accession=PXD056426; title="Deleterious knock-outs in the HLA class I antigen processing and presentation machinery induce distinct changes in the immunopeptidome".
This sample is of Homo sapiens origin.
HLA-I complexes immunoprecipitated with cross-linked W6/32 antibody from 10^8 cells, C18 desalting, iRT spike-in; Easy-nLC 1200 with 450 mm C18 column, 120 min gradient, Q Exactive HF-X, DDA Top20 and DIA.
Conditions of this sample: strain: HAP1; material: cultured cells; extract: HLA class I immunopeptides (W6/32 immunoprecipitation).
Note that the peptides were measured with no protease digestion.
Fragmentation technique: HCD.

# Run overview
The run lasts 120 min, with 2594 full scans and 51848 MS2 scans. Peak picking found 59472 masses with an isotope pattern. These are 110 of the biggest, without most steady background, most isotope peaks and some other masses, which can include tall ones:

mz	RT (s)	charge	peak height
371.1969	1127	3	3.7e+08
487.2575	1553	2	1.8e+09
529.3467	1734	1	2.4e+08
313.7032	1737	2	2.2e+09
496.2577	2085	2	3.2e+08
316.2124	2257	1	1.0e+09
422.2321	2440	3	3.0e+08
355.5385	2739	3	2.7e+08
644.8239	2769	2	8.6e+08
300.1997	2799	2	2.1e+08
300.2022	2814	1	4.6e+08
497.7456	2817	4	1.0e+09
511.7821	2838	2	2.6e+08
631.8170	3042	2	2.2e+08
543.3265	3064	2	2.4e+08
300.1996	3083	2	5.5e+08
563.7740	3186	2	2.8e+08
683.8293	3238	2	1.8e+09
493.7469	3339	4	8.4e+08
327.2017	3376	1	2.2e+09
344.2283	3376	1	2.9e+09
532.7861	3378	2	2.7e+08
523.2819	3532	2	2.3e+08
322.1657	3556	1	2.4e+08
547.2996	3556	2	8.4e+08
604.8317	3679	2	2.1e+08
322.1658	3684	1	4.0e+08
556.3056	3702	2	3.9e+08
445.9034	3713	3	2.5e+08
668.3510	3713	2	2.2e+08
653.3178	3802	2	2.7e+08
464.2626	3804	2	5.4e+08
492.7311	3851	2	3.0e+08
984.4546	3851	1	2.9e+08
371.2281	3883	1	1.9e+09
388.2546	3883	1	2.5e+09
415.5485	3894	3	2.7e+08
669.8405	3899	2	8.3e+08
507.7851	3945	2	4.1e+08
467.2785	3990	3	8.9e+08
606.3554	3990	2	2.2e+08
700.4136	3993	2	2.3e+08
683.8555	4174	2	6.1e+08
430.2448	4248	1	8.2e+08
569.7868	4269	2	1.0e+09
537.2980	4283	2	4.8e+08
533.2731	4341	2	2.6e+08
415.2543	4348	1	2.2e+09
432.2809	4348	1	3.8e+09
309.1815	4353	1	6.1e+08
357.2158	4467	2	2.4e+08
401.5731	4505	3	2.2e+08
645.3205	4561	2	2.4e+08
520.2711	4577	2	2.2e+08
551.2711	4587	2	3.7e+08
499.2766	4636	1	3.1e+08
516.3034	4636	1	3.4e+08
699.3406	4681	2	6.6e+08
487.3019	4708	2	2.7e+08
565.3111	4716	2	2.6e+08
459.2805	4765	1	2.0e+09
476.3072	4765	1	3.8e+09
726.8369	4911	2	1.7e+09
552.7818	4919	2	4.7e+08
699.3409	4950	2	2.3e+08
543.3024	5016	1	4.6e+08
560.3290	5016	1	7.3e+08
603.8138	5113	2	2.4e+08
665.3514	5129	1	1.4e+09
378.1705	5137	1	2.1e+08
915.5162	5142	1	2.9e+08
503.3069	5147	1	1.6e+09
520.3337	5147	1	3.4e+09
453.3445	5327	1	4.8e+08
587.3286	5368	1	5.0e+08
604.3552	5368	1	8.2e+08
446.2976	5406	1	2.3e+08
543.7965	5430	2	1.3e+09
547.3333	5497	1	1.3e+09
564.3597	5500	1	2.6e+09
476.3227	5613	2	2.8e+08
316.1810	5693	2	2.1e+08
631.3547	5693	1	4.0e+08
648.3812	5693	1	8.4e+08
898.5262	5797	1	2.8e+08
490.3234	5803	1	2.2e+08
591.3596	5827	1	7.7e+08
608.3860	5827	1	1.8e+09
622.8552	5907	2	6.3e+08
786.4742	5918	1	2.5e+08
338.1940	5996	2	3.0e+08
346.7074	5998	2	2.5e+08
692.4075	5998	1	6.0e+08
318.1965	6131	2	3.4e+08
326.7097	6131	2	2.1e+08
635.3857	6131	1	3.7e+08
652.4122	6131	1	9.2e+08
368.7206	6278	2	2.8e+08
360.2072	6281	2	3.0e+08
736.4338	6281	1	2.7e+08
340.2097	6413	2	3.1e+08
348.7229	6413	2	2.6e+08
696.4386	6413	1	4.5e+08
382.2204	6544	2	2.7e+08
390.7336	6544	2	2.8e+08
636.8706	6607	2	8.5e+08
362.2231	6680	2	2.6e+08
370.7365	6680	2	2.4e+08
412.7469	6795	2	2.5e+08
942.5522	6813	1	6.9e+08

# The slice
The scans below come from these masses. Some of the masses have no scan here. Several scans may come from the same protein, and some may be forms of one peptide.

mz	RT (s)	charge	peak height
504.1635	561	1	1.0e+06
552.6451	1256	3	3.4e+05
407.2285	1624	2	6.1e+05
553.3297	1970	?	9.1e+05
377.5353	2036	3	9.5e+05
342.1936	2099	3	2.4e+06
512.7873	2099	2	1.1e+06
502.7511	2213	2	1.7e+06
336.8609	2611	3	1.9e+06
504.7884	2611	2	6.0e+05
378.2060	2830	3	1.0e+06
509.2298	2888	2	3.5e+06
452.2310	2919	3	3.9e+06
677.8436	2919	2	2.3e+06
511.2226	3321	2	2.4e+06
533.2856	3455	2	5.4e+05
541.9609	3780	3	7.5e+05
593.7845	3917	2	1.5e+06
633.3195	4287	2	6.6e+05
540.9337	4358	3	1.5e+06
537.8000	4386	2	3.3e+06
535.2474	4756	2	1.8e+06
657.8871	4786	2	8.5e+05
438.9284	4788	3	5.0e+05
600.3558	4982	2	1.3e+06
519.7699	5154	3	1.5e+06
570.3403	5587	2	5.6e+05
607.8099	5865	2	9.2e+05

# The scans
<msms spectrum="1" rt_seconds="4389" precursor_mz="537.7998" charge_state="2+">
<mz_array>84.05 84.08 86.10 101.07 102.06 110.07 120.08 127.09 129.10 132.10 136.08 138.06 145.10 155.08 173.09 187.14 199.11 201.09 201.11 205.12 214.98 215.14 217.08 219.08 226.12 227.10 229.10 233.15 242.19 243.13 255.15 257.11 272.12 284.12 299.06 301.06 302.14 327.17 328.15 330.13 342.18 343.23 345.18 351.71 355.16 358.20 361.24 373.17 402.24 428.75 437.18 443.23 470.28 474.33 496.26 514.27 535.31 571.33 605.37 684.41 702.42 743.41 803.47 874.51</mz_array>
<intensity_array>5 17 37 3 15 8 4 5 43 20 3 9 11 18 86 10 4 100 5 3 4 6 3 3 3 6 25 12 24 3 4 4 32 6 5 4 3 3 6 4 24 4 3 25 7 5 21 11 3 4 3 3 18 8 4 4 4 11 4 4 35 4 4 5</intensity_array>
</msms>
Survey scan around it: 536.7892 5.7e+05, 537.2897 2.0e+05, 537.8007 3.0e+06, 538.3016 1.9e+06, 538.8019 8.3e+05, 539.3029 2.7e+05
First choice: AEATPMLKTL [almost certain]
What each peak is:
- 132.10: y1
- 233.15: y2
- 361.24: y3
- 474.33: y4
- 605.37: y5
- 702.42: y6
- 351.71: y6^2+
- 803.47: y7
- 402.24: y7^2+
- 874.51: y8
- 201.09: b2
- 272.12: b3
- 373.17: b4
- 215.14: y2-18
- 343.23: y3-18
- 684.41: y6-18
- 428.75: y8-18^2+
- 355.16: b4-18
- 173.09: a2
- 345.18: a4
- 199.11: internal-TP
- 201.11: internal-PM-28
- 229.10: internal-PM
- 242.19: internal-LK
- 284.12: internal-EAT-18
- 302.14: internal-EAT
- 342.18: internal-PML
- 443.23: internal-TPML
- 470.28: internal-PMLK
- 571.33: internal-PMLKT
- 84.05: imm(E-18)
- 84.08: imm(K-17)
- 86.10: imm(L/I)
- 102.06: imm(E)

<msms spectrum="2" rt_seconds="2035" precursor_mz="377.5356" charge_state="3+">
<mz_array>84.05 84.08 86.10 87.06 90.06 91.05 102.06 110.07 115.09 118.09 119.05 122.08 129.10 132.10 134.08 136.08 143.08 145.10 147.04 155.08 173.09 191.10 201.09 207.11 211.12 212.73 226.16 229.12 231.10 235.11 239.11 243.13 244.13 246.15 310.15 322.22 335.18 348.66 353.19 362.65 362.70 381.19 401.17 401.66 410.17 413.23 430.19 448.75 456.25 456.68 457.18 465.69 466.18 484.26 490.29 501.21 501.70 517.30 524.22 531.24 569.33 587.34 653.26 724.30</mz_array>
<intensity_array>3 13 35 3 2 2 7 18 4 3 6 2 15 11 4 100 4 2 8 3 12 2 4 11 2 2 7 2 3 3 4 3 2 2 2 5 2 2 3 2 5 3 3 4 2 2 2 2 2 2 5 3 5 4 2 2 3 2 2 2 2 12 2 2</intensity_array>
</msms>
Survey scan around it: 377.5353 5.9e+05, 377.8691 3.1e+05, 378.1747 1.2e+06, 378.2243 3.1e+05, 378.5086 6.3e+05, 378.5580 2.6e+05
First choice: YAATHPKTEL [almost certain]
What each peak is:
- 132.10: y1
- 490.29: y4
- 587.34: y5
- 362.70: y6^2+
- 413.23: y7^2+
- 448.75: y8^2+
- 484.26: y9^2+
- 235.11: b2
- 243.13: y2-18
- 569.33: y5-18
- 207.11: a2
- 115.09: internal-AA-28
- 143.08: internal-AA
- 145.10: internal-AT-28
- 155.08: internal-AT-18
- 173.09: internal-AT
- 211.12: internal-TH-28
- 226.16: internal-PK
- 231.10: internal-TE
- 239.11: internal-TH
- 244.13: internal-AAT
- 310.15: internal-ATH
- 381.19: internal-AATH
- 456.25: internal-PKTE
- 84.05: imm(E-18)
- 84.08: imm(K-17)
- 86.10: imm(L/I)
- 102.06: imm(E)
- 110.07: imm(H)
- 136.08: imm(Y)

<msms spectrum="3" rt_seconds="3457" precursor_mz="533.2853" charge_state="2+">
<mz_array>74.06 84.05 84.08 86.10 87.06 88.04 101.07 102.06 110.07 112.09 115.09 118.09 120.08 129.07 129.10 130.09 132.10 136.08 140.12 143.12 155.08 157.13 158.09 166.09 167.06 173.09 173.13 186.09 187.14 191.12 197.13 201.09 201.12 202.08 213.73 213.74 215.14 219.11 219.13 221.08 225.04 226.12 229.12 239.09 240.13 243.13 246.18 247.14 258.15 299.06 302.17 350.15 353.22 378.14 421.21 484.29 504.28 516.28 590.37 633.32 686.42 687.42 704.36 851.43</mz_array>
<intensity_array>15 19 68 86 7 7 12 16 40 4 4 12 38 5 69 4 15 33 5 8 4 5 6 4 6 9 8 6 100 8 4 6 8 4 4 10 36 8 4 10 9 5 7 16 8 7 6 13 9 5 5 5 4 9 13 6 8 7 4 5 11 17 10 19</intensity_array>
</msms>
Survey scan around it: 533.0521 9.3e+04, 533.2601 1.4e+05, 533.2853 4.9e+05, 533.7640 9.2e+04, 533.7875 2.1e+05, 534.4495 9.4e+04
First choice: TLFAESGNKV [almost certain]
What each peak is:
- 118.09: y1
- 246.18: y2
- 504.28: y5
- 633.32: y6
- 704.36: y7
- 851.43: y8
- 215.14: b2
- 197.13: b2-18
- 74.06: a1
- 187.14: a2
- 84.05: imm(E-18)
- 84.08: imm(K-17)
- 86.10: imm(L/I)
- 87.06: imm(N)
- 102.06: imm(E)
- 120.08: imm(F)

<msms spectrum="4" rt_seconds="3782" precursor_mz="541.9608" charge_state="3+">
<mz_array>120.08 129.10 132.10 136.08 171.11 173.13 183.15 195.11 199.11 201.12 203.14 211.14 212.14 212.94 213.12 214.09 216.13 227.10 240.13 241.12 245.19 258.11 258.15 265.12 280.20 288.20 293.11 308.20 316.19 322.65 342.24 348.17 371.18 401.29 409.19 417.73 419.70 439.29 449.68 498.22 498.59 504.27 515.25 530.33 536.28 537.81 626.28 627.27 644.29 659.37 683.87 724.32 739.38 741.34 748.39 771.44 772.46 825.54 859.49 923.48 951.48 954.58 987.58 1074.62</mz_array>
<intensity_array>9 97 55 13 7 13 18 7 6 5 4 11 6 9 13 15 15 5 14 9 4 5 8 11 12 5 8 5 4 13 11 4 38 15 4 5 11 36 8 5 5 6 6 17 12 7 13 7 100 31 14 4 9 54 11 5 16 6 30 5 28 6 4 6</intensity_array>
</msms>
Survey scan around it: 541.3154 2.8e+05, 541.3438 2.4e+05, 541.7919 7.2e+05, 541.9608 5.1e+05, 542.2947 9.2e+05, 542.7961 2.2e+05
First choice: KEYESKSLEELRL [almost certain]
What each peak is:
- 132.10: y1
- 288.20: y2
- 401.29: y3
- 530.33: y4
- 659.37: y5
- 772.46: y6
- 859.49: y7
- 987.58: y8
- 1074.62: y9
- 537.81: y9^2+
- 683.87: y11^2+
- 748.39: y12^2+
- 258.15: b2
- 739.38: y12-18^2+
- 240.13: b2-18
- 241.12: b2-17
- 536.28: parent-17^3+
- 136.08: imm(Y)

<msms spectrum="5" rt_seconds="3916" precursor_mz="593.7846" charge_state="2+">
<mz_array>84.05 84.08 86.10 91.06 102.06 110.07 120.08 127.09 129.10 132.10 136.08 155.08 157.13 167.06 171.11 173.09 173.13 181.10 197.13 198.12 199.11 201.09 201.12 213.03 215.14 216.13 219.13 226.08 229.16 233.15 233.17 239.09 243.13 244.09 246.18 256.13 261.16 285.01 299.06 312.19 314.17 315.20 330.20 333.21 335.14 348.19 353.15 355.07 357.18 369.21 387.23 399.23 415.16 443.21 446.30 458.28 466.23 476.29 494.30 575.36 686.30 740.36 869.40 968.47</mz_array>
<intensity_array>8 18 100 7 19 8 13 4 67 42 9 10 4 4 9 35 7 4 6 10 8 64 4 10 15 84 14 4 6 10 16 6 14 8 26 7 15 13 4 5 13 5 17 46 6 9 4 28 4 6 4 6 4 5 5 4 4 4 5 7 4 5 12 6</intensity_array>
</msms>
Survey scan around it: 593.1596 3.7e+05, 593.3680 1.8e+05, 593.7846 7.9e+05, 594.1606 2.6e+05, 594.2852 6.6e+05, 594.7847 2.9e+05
First choice: AEIENENGPTL [almost certain]
What each peak is:
- 132.10: y1
- 233.15: y2
- 330.20: y3
- 387.23: y4
- 201.09: b2
- 314.17: b3
- 443.21: b4
- 686.30: b6
- 215.14: y2-18
- 312.19: y3-18
- 369.21: y4-18
- 968.47: y9-18
- 173.09: a2
- 256.13: internal-GPT
- 357.18: internal-IEN
- 415.16: internal-NENG
- 84.05: imm(E-18)
- 86.10: imm(L/I)
- 102.06: imm(E)

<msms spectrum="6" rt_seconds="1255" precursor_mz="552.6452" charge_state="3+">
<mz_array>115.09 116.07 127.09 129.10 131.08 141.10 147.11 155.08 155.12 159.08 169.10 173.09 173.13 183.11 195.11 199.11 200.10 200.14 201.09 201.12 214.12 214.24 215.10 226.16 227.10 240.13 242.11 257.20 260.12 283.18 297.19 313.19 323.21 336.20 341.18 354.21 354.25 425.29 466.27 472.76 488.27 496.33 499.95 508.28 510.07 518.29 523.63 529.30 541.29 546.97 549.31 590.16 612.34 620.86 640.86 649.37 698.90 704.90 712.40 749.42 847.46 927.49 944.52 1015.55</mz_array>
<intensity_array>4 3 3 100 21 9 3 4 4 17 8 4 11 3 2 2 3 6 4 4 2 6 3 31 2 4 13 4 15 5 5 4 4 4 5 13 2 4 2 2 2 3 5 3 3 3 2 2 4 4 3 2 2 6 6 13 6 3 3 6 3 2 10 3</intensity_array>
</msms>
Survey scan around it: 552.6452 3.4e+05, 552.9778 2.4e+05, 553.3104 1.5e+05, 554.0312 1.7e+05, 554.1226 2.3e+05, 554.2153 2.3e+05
First choice: SATVGPKAPSGGKKATQA [highly likely]
What each peak is:
- 518.29: y5
- 847.46: y9
- 944.52: y10
- 472.76: y10^2+
- 1015.55: y11
- 508.28: y11^2+
- 620.86: y13^2+
- 649.37: y14^2+
- 698.90: y15^2+
- 466.27: y15^3+
- 749.42: y16^2+
- 499.95: y16^3+
- 523.63: y17^3+
- 159.08: b2
- 260.12: b3
- 712.40: b8
- 200.10: y2-18
- 201.09: y2-17
- 927.49: y10-17
- 612.34: y13-17^2+
- 640.86: y14-17^2+
- 242.11: b3-18
- 341.18: b4-18
- 131.08: a2
- 546.97: parent-17^3+
- 283.18: internal-GPK
- 297.19: internal-PKA
- 354.21: internal-GPKA

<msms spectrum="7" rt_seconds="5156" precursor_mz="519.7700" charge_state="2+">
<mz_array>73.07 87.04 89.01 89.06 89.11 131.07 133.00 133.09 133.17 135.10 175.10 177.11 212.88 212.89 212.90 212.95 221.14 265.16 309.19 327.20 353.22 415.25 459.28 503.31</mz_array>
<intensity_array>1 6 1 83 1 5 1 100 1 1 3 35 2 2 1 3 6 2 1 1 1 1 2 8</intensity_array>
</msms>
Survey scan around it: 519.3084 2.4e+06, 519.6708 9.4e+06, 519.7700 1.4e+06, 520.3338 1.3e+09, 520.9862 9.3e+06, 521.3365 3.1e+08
First choice: not identified

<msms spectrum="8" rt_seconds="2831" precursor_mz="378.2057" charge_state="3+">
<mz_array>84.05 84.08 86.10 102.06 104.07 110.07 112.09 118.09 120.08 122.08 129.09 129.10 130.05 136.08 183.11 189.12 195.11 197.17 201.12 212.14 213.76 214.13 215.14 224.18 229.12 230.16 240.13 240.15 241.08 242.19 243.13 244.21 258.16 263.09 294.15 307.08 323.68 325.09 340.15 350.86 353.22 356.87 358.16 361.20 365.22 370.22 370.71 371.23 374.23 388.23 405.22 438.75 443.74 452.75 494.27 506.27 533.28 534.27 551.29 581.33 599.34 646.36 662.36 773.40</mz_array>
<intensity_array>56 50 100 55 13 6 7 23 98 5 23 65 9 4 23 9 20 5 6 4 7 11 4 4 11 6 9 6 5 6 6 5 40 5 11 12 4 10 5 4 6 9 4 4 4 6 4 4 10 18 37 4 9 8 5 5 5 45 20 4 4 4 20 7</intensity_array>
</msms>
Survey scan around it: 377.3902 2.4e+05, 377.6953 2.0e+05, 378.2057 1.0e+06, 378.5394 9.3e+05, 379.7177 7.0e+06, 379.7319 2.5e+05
First choice: no reliable match

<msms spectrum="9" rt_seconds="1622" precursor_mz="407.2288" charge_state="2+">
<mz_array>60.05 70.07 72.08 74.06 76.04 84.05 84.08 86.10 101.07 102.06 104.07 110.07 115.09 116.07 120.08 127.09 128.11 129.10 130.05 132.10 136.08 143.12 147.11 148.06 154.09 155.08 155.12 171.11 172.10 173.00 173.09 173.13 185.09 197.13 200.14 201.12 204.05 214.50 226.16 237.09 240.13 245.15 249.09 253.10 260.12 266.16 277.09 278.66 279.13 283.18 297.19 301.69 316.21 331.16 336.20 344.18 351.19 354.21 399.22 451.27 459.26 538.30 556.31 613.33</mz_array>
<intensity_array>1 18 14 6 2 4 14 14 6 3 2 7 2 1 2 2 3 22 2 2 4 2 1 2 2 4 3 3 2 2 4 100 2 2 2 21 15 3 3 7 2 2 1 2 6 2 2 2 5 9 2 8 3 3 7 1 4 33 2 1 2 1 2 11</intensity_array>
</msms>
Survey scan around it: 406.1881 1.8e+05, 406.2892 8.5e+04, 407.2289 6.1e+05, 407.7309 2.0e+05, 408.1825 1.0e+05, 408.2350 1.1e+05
First choice: TVGPKAPSG [almost certain]
What each peak is:
- 76.04: y1
- 260.12: y3
- 331.16: y4
- 459.26: y5
- 556.31: y6
- 278.66: y6^2+
- 613.33: y7
- 201.12: b2
- 538.30: y6-18
- 240.13: b3-18
- 74.06: a1
- 173.13: a2
- 127.09: internal-GP-28
- 155.08: internal-GP
- 185.09: internal-PS
- 200.14: internal-KA
- 226.16: internal-PK
- 283.18: internal-GPK
- 297.19: internal-PKA
- 354.21: internal-GPKA
- 60.05: imm(S)
- 70.07: imm(P)
- 72.08: imm(V)
- 84.08: imm(K-17)

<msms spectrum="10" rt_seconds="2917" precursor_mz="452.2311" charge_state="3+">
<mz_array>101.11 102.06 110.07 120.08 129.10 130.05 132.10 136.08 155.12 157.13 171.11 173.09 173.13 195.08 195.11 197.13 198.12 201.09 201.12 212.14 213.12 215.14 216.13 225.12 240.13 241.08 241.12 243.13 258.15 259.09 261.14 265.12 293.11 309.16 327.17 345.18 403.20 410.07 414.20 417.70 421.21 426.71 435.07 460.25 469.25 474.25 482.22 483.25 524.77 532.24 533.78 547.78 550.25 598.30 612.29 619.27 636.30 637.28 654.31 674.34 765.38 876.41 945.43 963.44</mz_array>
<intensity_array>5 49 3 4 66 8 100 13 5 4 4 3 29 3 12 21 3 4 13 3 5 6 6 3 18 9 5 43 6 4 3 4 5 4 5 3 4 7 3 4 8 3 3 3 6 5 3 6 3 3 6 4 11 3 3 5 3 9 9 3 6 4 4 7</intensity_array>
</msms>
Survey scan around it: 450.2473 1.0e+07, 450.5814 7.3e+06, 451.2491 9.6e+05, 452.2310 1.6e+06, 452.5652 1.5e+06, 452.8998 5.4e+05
Against scan 4, the neutral mass is about 269.19 Da lighter. The peaks in common include that scan's b2 and y1. Moved by the same mass: that scan's y4 to 261.14 (y2 here).
First choice: KEYESKSLEEL [almost certain]
What each peak is:
- 132.10: y1
- 261.14: y2
- 258.15: b2
- 421.21: b3
- 550.25: b4
- 637.28: b5
- 765.38: b6
- 426.71: b7^2+
- 483.25: b8^2+
- 547.78: b9^2+
- 612.29: b10^2+
- 243.13: y2-18
- 240.13: b2-18
- 241.12: b2-17
- 403.20: b3-18
- 532.24: b4-18
- 619.27: b5-18
- 417.70: b7-18^2+
- 474.25: b8-18^2+
- 101.11: a1
- 173.13: internal-SL-28
- 198.12: internal-SK-18
- 201.12: internal-SL
- 216.13: internal-SK
- 241.08: internal-EE-18
- 259.09: internal-EE
- 265.12: internal-EY-28
- 293.11: internal-EY
- 327.17: internal-ESK-18
- 345.18: internal-ESK
- 102.06: imm(E)
- 136.08: imm(Y)

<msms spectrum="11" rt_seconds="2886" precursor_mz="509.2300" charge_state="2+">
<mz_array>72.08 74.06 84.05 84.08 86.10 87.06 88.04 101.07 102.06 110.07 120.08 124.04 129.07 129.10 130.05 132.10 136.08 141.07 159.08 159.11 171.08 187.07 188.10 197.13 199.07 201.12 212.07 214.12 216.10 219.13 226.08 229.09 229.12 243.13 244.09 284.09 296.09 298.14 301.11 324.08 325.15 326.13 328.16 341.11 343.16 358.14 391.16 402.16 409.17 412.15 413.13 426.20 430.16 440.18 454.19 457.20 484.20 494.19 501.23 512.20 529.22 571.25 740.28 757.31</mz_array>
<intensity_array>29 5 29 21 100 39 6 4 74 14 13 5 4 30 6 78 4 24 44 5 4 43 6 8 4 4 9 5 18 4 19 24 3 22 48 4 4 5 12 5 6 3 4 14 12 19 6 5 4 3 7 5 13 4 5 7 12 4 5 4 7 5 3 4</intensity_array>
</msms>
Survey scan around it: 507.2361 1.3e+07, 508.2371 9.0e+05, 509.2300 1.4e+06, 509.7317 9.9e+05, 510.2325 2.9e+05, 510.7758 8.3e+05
First choice: GENEVNNEL [almost certain]
What each peak is:
- 132.10: y1
- 187.07: b2
- 301.11: b3
- 430.16: b4
- 529.22: b5
- 757.31: b7
- 243.13: y2-18
- 284.09: b3-17
- 412.15: b4-18
- 413.13: b4-17
- 512.20: b5-17
- 740.28: b7-17
- 159.08: a2
- 402.16: a4
- 501.23: a5
- 325.15: internal-NEV-18
- 328.16: internal-VNN
- 343.16: internal-NEV
- 358.14: internal-NNE
- 457.20: internal-NEVN
- 72.08: imm(V)
- 84.05: imm(E-18)
- 86.10: imm(L/I)
- 87.06: imm(N)
- 102.06: imm(E)

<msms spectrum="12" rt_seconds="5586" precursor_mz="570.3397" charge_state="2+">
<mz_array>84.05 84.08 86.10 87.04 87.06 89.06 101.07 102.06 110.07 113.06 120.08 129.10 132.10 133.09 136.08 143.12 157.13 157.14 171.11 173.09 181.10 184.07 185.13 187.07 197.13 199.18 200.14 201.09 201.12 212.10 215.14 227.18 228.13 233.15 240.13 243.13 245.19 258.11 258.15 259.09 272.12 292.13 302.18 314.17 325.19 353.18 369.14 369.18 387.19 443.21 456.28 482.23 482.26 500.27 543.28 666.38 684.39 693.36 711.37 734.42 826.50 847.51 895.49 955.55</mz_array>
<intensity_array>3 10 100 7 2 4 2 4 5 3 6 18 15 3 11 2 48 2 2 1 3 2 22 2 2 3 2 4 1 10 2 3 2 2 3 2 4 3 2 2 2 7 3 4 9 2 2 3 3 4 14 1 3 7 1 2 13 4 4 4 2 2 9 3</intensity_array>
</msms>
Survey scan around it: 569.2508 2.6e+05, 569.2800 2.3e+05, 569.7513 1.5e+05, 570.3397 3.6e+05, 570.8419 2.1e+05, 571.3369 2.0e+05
First choice: ALEEKIPNIL [almost certain]
What each peak is:
- 132.10: y1
- 245.19: y2
- 456.28: y4
- 826.50: y7
- 955.55: y8
- 185.13: b2
- 314.17: b3
- 443.21: b4
- 684.39: b6
- 895.49: b8
- 227.18: y2-18
- 666.38: b6-18
- 157.13: a2
- 200.14: internal-NI-28
- 212.10: internal-PN
- 215.14: internal-LE-28
- 228.13: internal-NI
- 240.13: internal-EK-18
- 243.13: internal-LE
- 258.15: internal-EK
- 259.09: internal-EE
- 325.19: internal-IPN
- 369.18: internal-EEK-18
- 387.19: internal-EEK
- 500.27: internal-LEEK
- 84.05: imm(E-18)
- 84.08: imm(K-17)
- 86.10: imm(L/I)
- 87.06: imm(N)
- 102.06: imm(E)

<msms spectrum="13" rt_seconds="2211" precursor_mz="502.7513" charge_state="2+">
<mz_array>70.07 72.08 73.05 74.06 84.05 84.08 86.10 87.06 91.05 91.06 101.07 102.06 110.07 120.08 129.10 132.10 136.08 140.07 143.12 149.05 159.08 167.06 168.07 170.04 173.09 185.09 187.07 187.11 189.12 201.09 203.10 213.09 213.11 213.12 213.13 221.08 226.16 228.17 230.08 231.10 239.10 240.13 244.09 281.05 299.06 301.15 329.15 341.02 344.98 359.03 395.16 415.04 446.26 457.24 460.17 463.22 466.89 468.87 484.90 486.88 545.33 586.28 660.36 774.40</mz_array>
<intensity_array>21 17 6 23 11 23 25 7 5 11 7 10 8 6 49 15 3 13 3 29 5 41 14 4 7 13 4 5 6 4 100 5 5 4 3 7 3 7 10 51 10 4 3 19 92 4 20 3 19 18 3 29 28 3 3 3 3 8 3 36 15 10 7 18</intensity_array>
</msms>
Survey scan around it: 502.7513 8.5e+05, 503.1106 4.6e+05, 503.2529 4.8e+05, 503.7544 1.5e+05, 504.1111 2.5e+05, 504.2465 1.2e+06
First choice: TENDVKEGL [almost certain]
What each peak is:
- 132.10: y1
- 189.12: y2
- 446.26: y4
- 545.33: y5
- 660.36: y6
- 774.40: y7
- 231.10: b2
- 460.17: b4
- 213.09: b2-18
- 74.06: a1
- 203.10: a2
- 329.15: internal-NDV
- 457.24: internal-NDVK
- 72.08: imm(V)
- 84.05: imm(E-18)
- 84.08: imm(K-17)
- 86.10: imm(L/I)
- 87.06: imm(N)
- 102.06: imm(E)

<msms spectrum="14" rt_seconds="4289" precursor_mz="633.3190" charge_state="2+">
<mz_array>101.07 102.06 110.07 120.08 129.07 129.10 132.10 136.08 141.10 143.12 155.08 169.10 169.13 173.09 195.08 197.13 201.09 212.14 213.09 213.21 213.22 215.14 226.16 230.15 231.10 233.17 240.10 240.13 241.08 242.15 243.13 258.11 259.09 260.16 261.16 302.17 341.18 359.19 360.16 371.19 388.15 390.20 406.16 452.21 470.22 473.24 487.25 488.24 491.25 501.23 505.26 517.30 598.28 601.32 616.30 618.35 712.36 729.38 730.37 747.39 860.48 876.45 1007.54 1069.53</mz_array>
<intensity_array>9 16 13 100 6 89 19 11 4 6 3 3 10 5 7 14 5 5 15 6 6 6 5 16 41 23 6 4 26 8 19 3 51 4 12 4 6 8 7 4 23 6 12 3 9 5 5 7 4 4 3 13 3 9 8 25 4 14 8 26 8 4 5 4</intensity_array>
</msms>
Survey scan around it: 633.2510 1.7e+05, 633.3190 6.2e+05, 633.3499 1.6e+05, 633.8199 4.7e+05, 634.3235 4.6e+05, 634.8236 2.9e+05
First choice: EEFLETKEQL [almost certain]
What each peak is:
- 132.10: y1
- 260.16: y2
- 517.30: y4
- 618.35: y5
- 747.39: y6
- 860.48: y7
- 1007.54: y8
- 259.09: b2
- 406.16: b3
- 242.15: y2-18
- 243.13: y2-17
- 371.19: y3-18
- 601.32: y5-17
- 729.38: y6-18
- 730.37: y6-17
- 241.08: b2-18
- 388.15: b3-18
- 501.23: b4-18
- 102.06: a1
- 231.10: a2
- 212.14: internal-TK-18
- 230.15: internal-TK
- 233.17: internal-FL-28
- 240.10: internal-EQ-18
- 258.11: internal-EQ
- 261.16: internal-FL
- 341.18: internal-ETK-18
- 359.19: internal-ETK
- 390.20: internal-EFL
- 487.25: internal-TKEQ
- 488.24: internal-ETKE
- 491.25: internal-FLET
- 101.07: imm(Q)
- 120.08: imm(F)

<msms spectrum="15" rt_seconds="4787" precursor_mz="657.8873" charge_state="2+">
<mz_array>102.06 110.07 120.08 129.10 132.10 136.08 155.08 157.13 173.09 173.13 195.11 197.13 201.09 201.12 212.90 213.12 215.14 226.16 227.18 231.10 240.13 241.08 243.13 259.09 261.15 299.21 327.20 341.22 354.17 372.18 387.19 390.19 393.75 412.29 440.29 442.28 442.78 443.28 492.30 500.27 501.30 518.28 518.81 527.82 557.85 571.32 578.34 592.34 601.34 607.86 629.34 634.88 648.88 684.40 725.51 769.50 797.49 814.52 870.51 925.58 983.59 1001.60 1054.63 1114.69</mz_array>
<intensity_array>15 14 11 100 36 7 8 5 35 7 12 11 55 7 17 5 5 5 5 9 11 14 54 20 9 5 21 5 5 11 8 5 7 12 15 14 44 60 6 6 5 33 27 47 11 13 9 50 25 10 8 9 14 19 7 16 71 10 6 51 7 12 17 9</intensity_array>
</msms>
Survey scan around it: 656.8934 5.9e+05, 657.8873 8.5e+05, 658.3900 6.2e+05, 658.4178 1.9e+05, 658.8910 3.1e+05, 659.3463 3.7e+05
First choice: AEITRLIKEEL [almost certain]
What each peak is:
- 132.10: y1
- 261.15: y2
- 390.19: y3
- 518.28: y4
- 1001.60: y8
- 501.30: y8^2+
- 1114.69: y9
- 557.85: y9^2+
- 201.09: b2
- 571.32: b5
- 684.40: b6
- 797.49: b7
- 925.58: b8
- 1054.63: b9
- 527.82: b9^2+
- 592.34: b10^2+
- 243.13: y2-18
- 372.18: y3-18
- 500.27: y4-18
- 983.59: y8-18
- 492.30: y8-18^2+
- 518.81: b9-18^2+
- 173.09: a2
- 769.50: a7
- 648.88: parent-18^2+
- 197.13: internal-IT-18
- 215.14: internal-IT
- 227.18: internal-LI
- 231.10: internal-EE-28
- 241.08: internal-EE-18
- 259.09: internal-EE
- 387.19: internal-KEE
- 102.06: imm(E)

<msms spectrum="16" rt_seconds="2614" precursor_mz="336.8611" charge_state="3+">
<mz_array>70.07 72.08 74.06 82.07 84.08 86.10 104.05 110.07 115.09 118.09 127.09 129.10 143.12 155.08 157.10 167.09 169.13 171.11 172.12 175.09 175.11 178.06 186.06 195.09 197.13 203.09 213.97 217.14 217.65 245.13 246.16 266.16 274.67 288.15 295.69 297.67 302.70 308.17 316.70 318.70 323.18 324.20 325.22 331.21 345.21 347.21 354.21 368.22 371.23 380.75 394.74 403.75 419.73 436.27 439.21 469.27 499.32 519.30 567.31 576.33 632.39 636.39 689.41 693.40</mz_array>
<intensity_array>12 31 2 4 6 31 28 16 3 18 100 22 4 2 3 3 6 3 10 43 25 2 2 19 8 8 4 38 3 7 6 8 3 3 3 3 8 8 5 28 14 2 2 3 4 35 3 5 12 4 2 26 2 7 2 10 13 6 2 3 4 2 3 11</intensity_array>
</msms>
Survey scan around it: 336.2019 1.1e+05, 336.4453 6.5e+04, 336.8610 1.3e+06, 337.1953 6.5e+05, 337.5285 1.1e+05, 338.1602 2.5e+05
First choice: AMLGHKPVGV [almost certain]
What each peak is:
- 118.09: y1
- 175.11: y2
- 371.23: y4
- 499.32: y5
- 636.39: y6
- 318.70: y6^2+
- 693.40: y7
- 347.21: y7^2+
- 403.75: y8^2+
- 469.27: y9^2+
- 203.09: b2
- 157.10: y2-18
- 175.09: a2
- 143.12: internal-LG-28
- 167.09: internal-GH-28
- 169.13: internal-PV-28
- 171.11: internal-LG
- 195.09: internal-GH
- 197.13: internal-PV
- 217.14: internal-ML-28
- 245.13: internal-ML
- 266.16: internal-HK
- 308.17: internal-LGH
- 323.18: internal-GHK
- 325.22: internal-KPV
- 436.27: internal-LGHK
- 439.21: internal-MLGH
- 70.07: imm(P)
- 72.08: imm(V)
- 84.08: imm(K-17)
- 86.10: imm(L/I)
- 104.05: imm(M)
- 110.07: imm(H)

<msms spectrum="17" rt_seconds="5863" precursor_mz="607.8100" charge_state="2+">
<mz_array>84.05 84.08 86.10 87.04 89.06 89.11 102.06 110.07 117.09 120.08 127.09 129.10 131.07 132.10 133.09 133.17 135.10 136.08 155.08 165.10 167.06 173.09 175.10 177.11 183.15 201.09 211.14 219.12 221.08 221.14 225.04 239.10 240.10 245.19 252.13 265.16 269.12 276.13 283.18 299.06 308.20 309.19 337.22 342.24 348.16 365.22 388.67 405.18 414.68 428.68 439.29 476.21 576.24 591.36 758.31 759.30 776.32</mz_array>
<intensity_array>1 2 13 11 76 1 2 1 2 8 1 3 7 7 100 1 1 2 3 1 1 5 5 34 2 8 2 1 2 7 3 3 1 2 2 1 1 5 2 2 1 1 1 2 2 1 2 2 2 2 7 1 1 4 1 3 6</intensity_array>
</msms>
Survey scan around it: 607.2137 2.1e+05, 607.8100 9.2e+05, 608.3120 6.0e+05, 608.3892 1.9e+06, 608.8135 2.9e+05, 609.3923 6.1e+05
First choice: AEFQENGPPLL [almost certain]
What each peak is:
- 132.10: y1
- 245.19: y2
- 342.24: y3
- 439.29: y4
- 201.09: b2
- 348.16: b3
- 476.21: b4
- 776.32: b7
- 758.31: b7-18
- 759.30: b7-17
- 173.09: a2
- 84.05: imm(E-18)
- 86.10: imm(L/I)
- 102.06: imm(E)
- 120.08: imm(F)

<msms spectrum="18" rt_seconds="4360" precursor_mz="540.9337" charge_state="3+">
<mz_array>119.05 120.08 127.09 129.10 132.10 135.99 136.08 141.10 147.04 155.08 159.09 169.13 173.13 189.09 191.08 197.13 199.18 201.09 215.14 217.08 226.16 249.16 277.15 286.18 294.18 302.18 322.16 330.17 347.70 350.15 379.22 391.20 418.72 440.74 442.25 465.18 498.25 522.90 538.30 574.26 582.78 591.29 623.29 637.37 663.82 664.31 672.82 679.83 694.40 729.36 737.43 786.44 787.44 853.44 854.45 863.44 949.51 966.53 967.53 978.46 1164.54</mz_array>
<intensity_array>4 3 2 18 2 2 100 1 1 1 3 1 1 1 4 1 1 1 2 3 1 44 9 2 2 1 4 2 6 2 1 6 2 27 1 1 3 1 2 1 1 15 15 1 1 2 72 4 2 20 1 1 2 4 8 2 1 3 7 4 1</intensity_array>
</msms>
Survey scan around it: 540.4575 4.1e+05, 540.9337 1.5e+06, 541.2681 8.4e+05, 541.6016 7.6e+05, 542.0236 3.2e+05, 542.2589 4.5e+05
First choice: YLYWDGERRTYV [almost certain]
What each peak is:
- 538.30: y4
- 694.40: y5
- 347.70: y5^2+
- 440.74: y7^2+
- 498.25: y8^2+
- 591.29: y9^2+
- 672.82: y10^2+
- 729.36: y11^2+
- 277.15: b2
- 863.44: y7-17
- 978.46: y8-17
- 1164.54: y9-17
- 582.78: y9-17^2+
- 663.82: y10-18^2+
- 664.31: y10-17^2+
- 249.16: a2
- 322.16: internal-YW-28
- 350.15: internal-YW
- 465.18: internal-YWD
- 136.08: imm(Y)
- 159.09: imm(W)

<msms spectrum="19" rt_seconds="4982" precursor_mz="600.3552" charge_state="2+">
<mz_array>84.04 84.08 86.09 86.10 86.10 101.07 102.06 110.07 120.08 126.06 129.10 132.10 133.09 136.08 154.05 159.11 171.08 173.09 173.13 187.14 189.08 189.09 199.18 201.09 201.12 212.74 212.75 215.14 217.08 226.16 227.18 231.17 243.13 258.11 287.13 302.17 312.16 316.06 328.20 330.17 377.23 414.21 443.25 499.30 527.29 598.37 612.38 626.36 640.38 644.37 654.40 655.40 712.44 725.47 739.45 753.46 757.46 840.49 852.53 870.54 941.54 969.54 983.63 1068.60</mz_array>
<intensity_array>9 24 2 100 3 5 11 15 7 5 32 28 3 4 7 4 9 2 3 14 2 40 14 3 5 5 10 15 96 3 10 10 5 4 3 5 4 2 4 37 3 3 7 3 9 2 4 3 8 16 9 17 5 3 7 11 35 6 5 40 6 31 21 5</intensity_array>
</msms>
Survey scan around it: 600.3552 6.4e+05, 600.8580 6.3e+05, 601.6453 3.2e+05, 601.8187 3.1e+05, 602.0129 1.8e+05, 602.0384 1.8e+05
First choice: SEIILRQEVL [almost certain]
What each peak is:
- 132.10: y1
- 231.17: y2
- 644.37: y5
- 757.46: y6
- 870.54: y7
- 983.63: y8
- 217.08: b2
- 330.17: b3
- 443.25: b4
- 712.44: b6
- 840.49: b7
- 969.54: b8
- 1068.60: b9
- 626.36: y5-18
- 739.45: y6-18
- 852.53: y7-18
- 312.16: b3-18
- 189.09: a2
- 302.17: a3
- 941.54: a8
- 199.18: internal-II-28
- 215.14: internal-EI-28
- 227.18: internal-II
- 243.13: internal-EI
- 258.11: internal-QE
- 414.21: internal-RQE
- 527.29: internal-LRQE
- 84.04: imm(E-18)
- 86.10: imm(L/I)
- 101.07: imm(Q)
- 102.06: imm(E)

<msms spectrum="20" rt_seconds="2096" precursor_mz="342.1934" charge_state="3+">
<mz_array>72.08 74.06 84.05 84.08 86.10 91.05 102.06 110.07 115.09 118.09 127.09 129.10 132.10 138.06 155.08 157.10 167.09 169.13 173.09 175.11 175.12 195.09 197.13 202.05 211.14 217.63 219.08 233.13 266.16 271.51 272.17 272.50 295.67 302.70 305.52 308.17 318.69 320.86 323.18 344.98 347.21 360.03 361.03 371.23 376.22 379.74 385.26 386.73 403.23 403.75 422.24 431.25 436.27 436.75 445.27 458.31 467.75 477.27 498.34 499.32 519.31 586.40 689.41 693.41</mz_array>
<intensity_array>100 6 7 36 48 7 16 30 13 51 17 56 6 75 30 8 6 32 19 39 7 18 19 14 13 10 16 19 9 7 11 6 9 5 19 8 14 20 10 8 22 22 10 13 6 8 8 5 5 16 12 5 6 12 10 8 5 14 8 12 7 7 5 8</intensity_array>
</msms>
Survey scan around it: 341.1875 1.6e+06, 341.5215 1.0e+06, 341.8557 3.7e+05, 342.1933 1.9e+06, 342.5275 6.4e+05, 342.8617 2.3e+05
Against scan 16, the neutral mass is about 16.00 Da heavier. The peaks in common include that scan's y1, y2, y4, y5, y6^2+, y7, y7^2+ and y8^2+. Moved by the same mass, divided by the ion's charge: scan 16's b2 to 219.08, y9^2+ to 477.27.
First choice: AM(+15.99)LGHKPVGV [almost certain]
What each peak is:
- 118.09: y1
- 175.11: y2
- 371.23: y4
- 499.32: y5
- 318.69: y6^2+
- 693.41: y7
- 347.21: y7^2+
- 403.75: y8^2+
- 477.27: y9^2+
- 219.08: b2
- 157.10: y2-18
- 445.27: y9-64^2+
- 155.08: b2-64
- 320.86: parent-64^3+
- 308.17: internal-LGH
- 323.18: internal-GHK
- 436.27: internal-LGHK
- 72.08: imm(V)
- 84.08: imm(K-17)
- 86.10: imm(L/I)
- 110.07: imm(H)

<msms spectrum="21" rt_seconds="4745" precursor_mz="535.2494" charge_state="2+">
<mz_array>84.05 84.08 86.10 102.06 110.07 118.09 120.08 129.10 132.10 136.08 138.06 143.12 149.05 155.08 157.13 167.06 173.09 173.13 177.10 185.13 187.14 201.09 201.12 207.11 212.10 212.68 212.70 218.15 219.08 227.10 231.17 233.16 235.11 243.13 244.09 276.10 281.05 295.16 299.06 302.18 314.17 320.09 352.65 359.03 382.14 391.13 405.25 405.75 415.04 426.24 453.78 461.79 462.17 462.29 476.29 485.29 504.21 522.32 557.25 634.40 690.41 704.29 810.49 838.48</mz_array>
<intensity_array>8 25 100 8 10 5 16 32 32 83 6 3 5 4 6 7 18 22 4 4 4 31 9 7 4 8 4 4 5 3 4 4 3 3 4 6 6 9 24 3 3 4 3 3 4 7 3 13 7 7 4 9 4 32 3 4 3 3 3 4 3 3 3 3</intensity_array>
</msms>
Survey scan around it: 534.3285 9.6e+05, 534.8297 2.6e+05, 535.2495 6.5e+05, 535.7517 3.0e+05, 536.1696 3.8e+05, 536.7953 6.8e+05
First choice: AEIADGM(+15.99)AYL [almost certain]
What each peak is:
- 132.10: y1
- 295.16: y2
- 201.09: b2
- 314.17: b3
- 557.25: b6
- 704.29: b7
- 173.09: a2
- 157.13: internal-IA-28
- 185.13: internal-IA
- 207.11: internal-AY-28
- 219.08: internal-M(+15.99)A
- 235.11: internal-AY
- 243.13: internal-EI
- 244.09: internal-ADG
- 276.10: internal-GM(+15.99)A
- 320.09: internal-DGM(+15.99)
- 382.14: internal-M(+15.99)AY
- 391.13: internal-ADGM(+15.99)
- 84.05: imm(E-18)
- 86.10: imm(L/I)
- 102.06: imm(E)
- 136.08: imm(Y)

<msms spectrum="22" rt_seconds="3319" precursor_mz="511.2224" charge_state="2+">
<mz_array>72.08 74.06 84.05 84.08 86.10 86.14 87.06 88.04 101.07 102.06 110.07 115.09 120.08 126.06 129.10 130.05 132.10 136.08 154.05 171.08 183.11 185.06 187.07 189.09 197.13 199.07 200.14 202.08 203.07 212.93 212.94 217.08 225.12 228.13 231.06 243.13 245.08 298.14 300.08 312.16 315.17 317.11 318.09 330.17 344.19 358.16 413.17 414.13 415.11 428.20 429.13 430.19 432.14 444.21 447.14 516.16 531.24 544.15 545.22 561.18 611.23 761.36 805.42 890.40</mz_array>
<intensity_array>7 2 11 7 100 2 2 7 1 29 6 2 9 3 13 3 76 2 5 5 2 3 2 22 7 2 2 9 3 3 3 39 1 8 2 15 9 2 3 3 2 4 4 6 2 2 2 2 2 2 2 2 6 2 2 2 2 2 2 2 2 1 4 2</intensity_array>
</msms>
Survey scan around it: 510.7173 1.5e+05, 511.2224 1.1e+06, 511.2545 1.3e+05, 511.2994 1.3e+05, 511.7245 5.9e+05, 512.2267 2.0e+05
First choice: SEINSDDEL [almost certain]
What each peak is:
- 132.10: y1
- 217.08: b2
- 330.17: b3
- 444.21: b4
- 531.24: b5
- 243.13: y2-18
- 358.16: y3-18
- 199.07: b2-18
- 312.16: b3-18
- 189.09: a2
- 185.06: internal-SD-18
- 200.14: internal-IN-28
- 202.08: internal-NS
- 203.07: internal-SD
- 228.13: internal-IN
- 231.06: internal-DD
- 245.08: internal-DE
- 300.08: internal-SDD-18
- 315.17: internal-INS
- 317.11: internal-NSD
- 318.09: internal-SDD
- 430.19: internal-INSD
- 432.14: internal-NSDD
- 447.14: internal-SDDE
- 84.05: imm(E-18)
- 86.10: imm(L/I)
- 87.06: imm(N)
- 88.04: imm(D)
- 102.06: imm(E)

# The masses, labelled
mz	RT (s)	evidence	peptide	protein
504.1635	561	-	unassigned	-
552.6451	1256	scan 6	SATVGPKAPSGGKKATQA	H2AX
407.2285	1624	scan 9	TVGPKAPSG	H2AX
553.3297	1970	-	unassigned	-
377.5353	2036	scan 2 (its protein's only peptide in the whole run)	YAATHPKTEL	CDNF (rests on one peptide)
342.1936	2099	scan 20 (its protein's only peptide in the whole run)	AM(+15.99)LGHKPVGV	MRGBP (rests on one peptide)
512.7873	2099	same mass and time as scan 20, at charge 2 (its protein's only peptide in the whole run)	AM(+15.99)LGHKPVGV	MRGBP (rests on one peptide)
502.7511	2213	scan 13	TENDVKEGL	WRNIP1
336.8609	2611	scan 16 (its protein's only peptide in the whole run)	AMLGHKPVGV	MRGBP (rests on one peptide)
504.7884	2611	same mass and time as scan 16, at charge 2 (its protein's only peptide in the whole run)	AMLGHKPVGV	MRGBP (rests on one peptide)
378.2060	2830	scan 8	unassigned	-
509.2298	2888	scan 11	GENEVNNEL	CYRIB
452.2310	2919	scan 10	KEYESKSLEEL	NUP98
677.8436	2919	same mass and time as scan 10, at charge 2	KEYESKSLEEL	NUP98
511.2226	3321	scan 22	SEINSDDEL	TMF1
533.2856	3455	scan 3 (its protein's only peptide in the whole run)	TLFAESGNKV	AGK (rests on one peptide)
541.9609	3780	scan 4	KEYESKSLEELRL	NUP98
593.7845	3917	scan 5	AEIENENGPTL	LNX2
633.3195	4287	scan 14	EEFLETKEQL	GSTA4
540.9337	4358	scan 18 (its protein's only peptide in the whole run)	YLYWDGERRTYV	RBM10 (rests on one peptide)
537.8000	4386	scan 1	AEATPMLKTL	CYRIB (or a close relative)
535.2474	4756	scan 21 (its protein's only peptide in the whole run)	AEIADGM(+15.99)AYL	INSR (rests on one peptide)
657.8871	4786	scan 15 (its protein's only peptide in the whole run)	AEITRLIKEEL	DDX46 (rests on one peptide)
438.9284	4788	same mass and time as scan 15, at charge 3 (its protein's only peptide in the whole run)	AEITRLIKEEL	DDX46 (rests on one peptide)
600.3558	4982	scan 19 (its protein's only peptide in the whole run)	SEIILRQEVL	PIGX (rests on one peptide)
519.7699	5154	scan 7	unassigned	-
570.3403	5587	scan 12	ALEEKIPNIL	GSTA4
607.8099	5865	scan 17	AEFQENGPPLL	MYB

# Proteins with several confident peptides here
- Scans 1 and 11: 2 peptides of CYFIP-related Rac1 interactor B (CYRIB, Q9NUQ9). These scans cover residues 175-183 and 192-201 of its 324 residues. 1 of the peptides could also come from a close relative.
- Scans 4 and 10: 2 peptides of Nuclear pore complex protein Nup98-Nup96 (NUP98, P52948). These scans cover residues 193-205 of its 1817 residues.
- Scans 6 and 9: 2 peptides of Histone H2AX (H2AX, P16104). These scans cover residues 122-139 of its 143 residues.
- Scans 12 and 14: 2 peptides of Glutathione S-transferase A4 (GSTA4, O15217). These scans cover residues 32-41 and 166-175 of its 222 residues.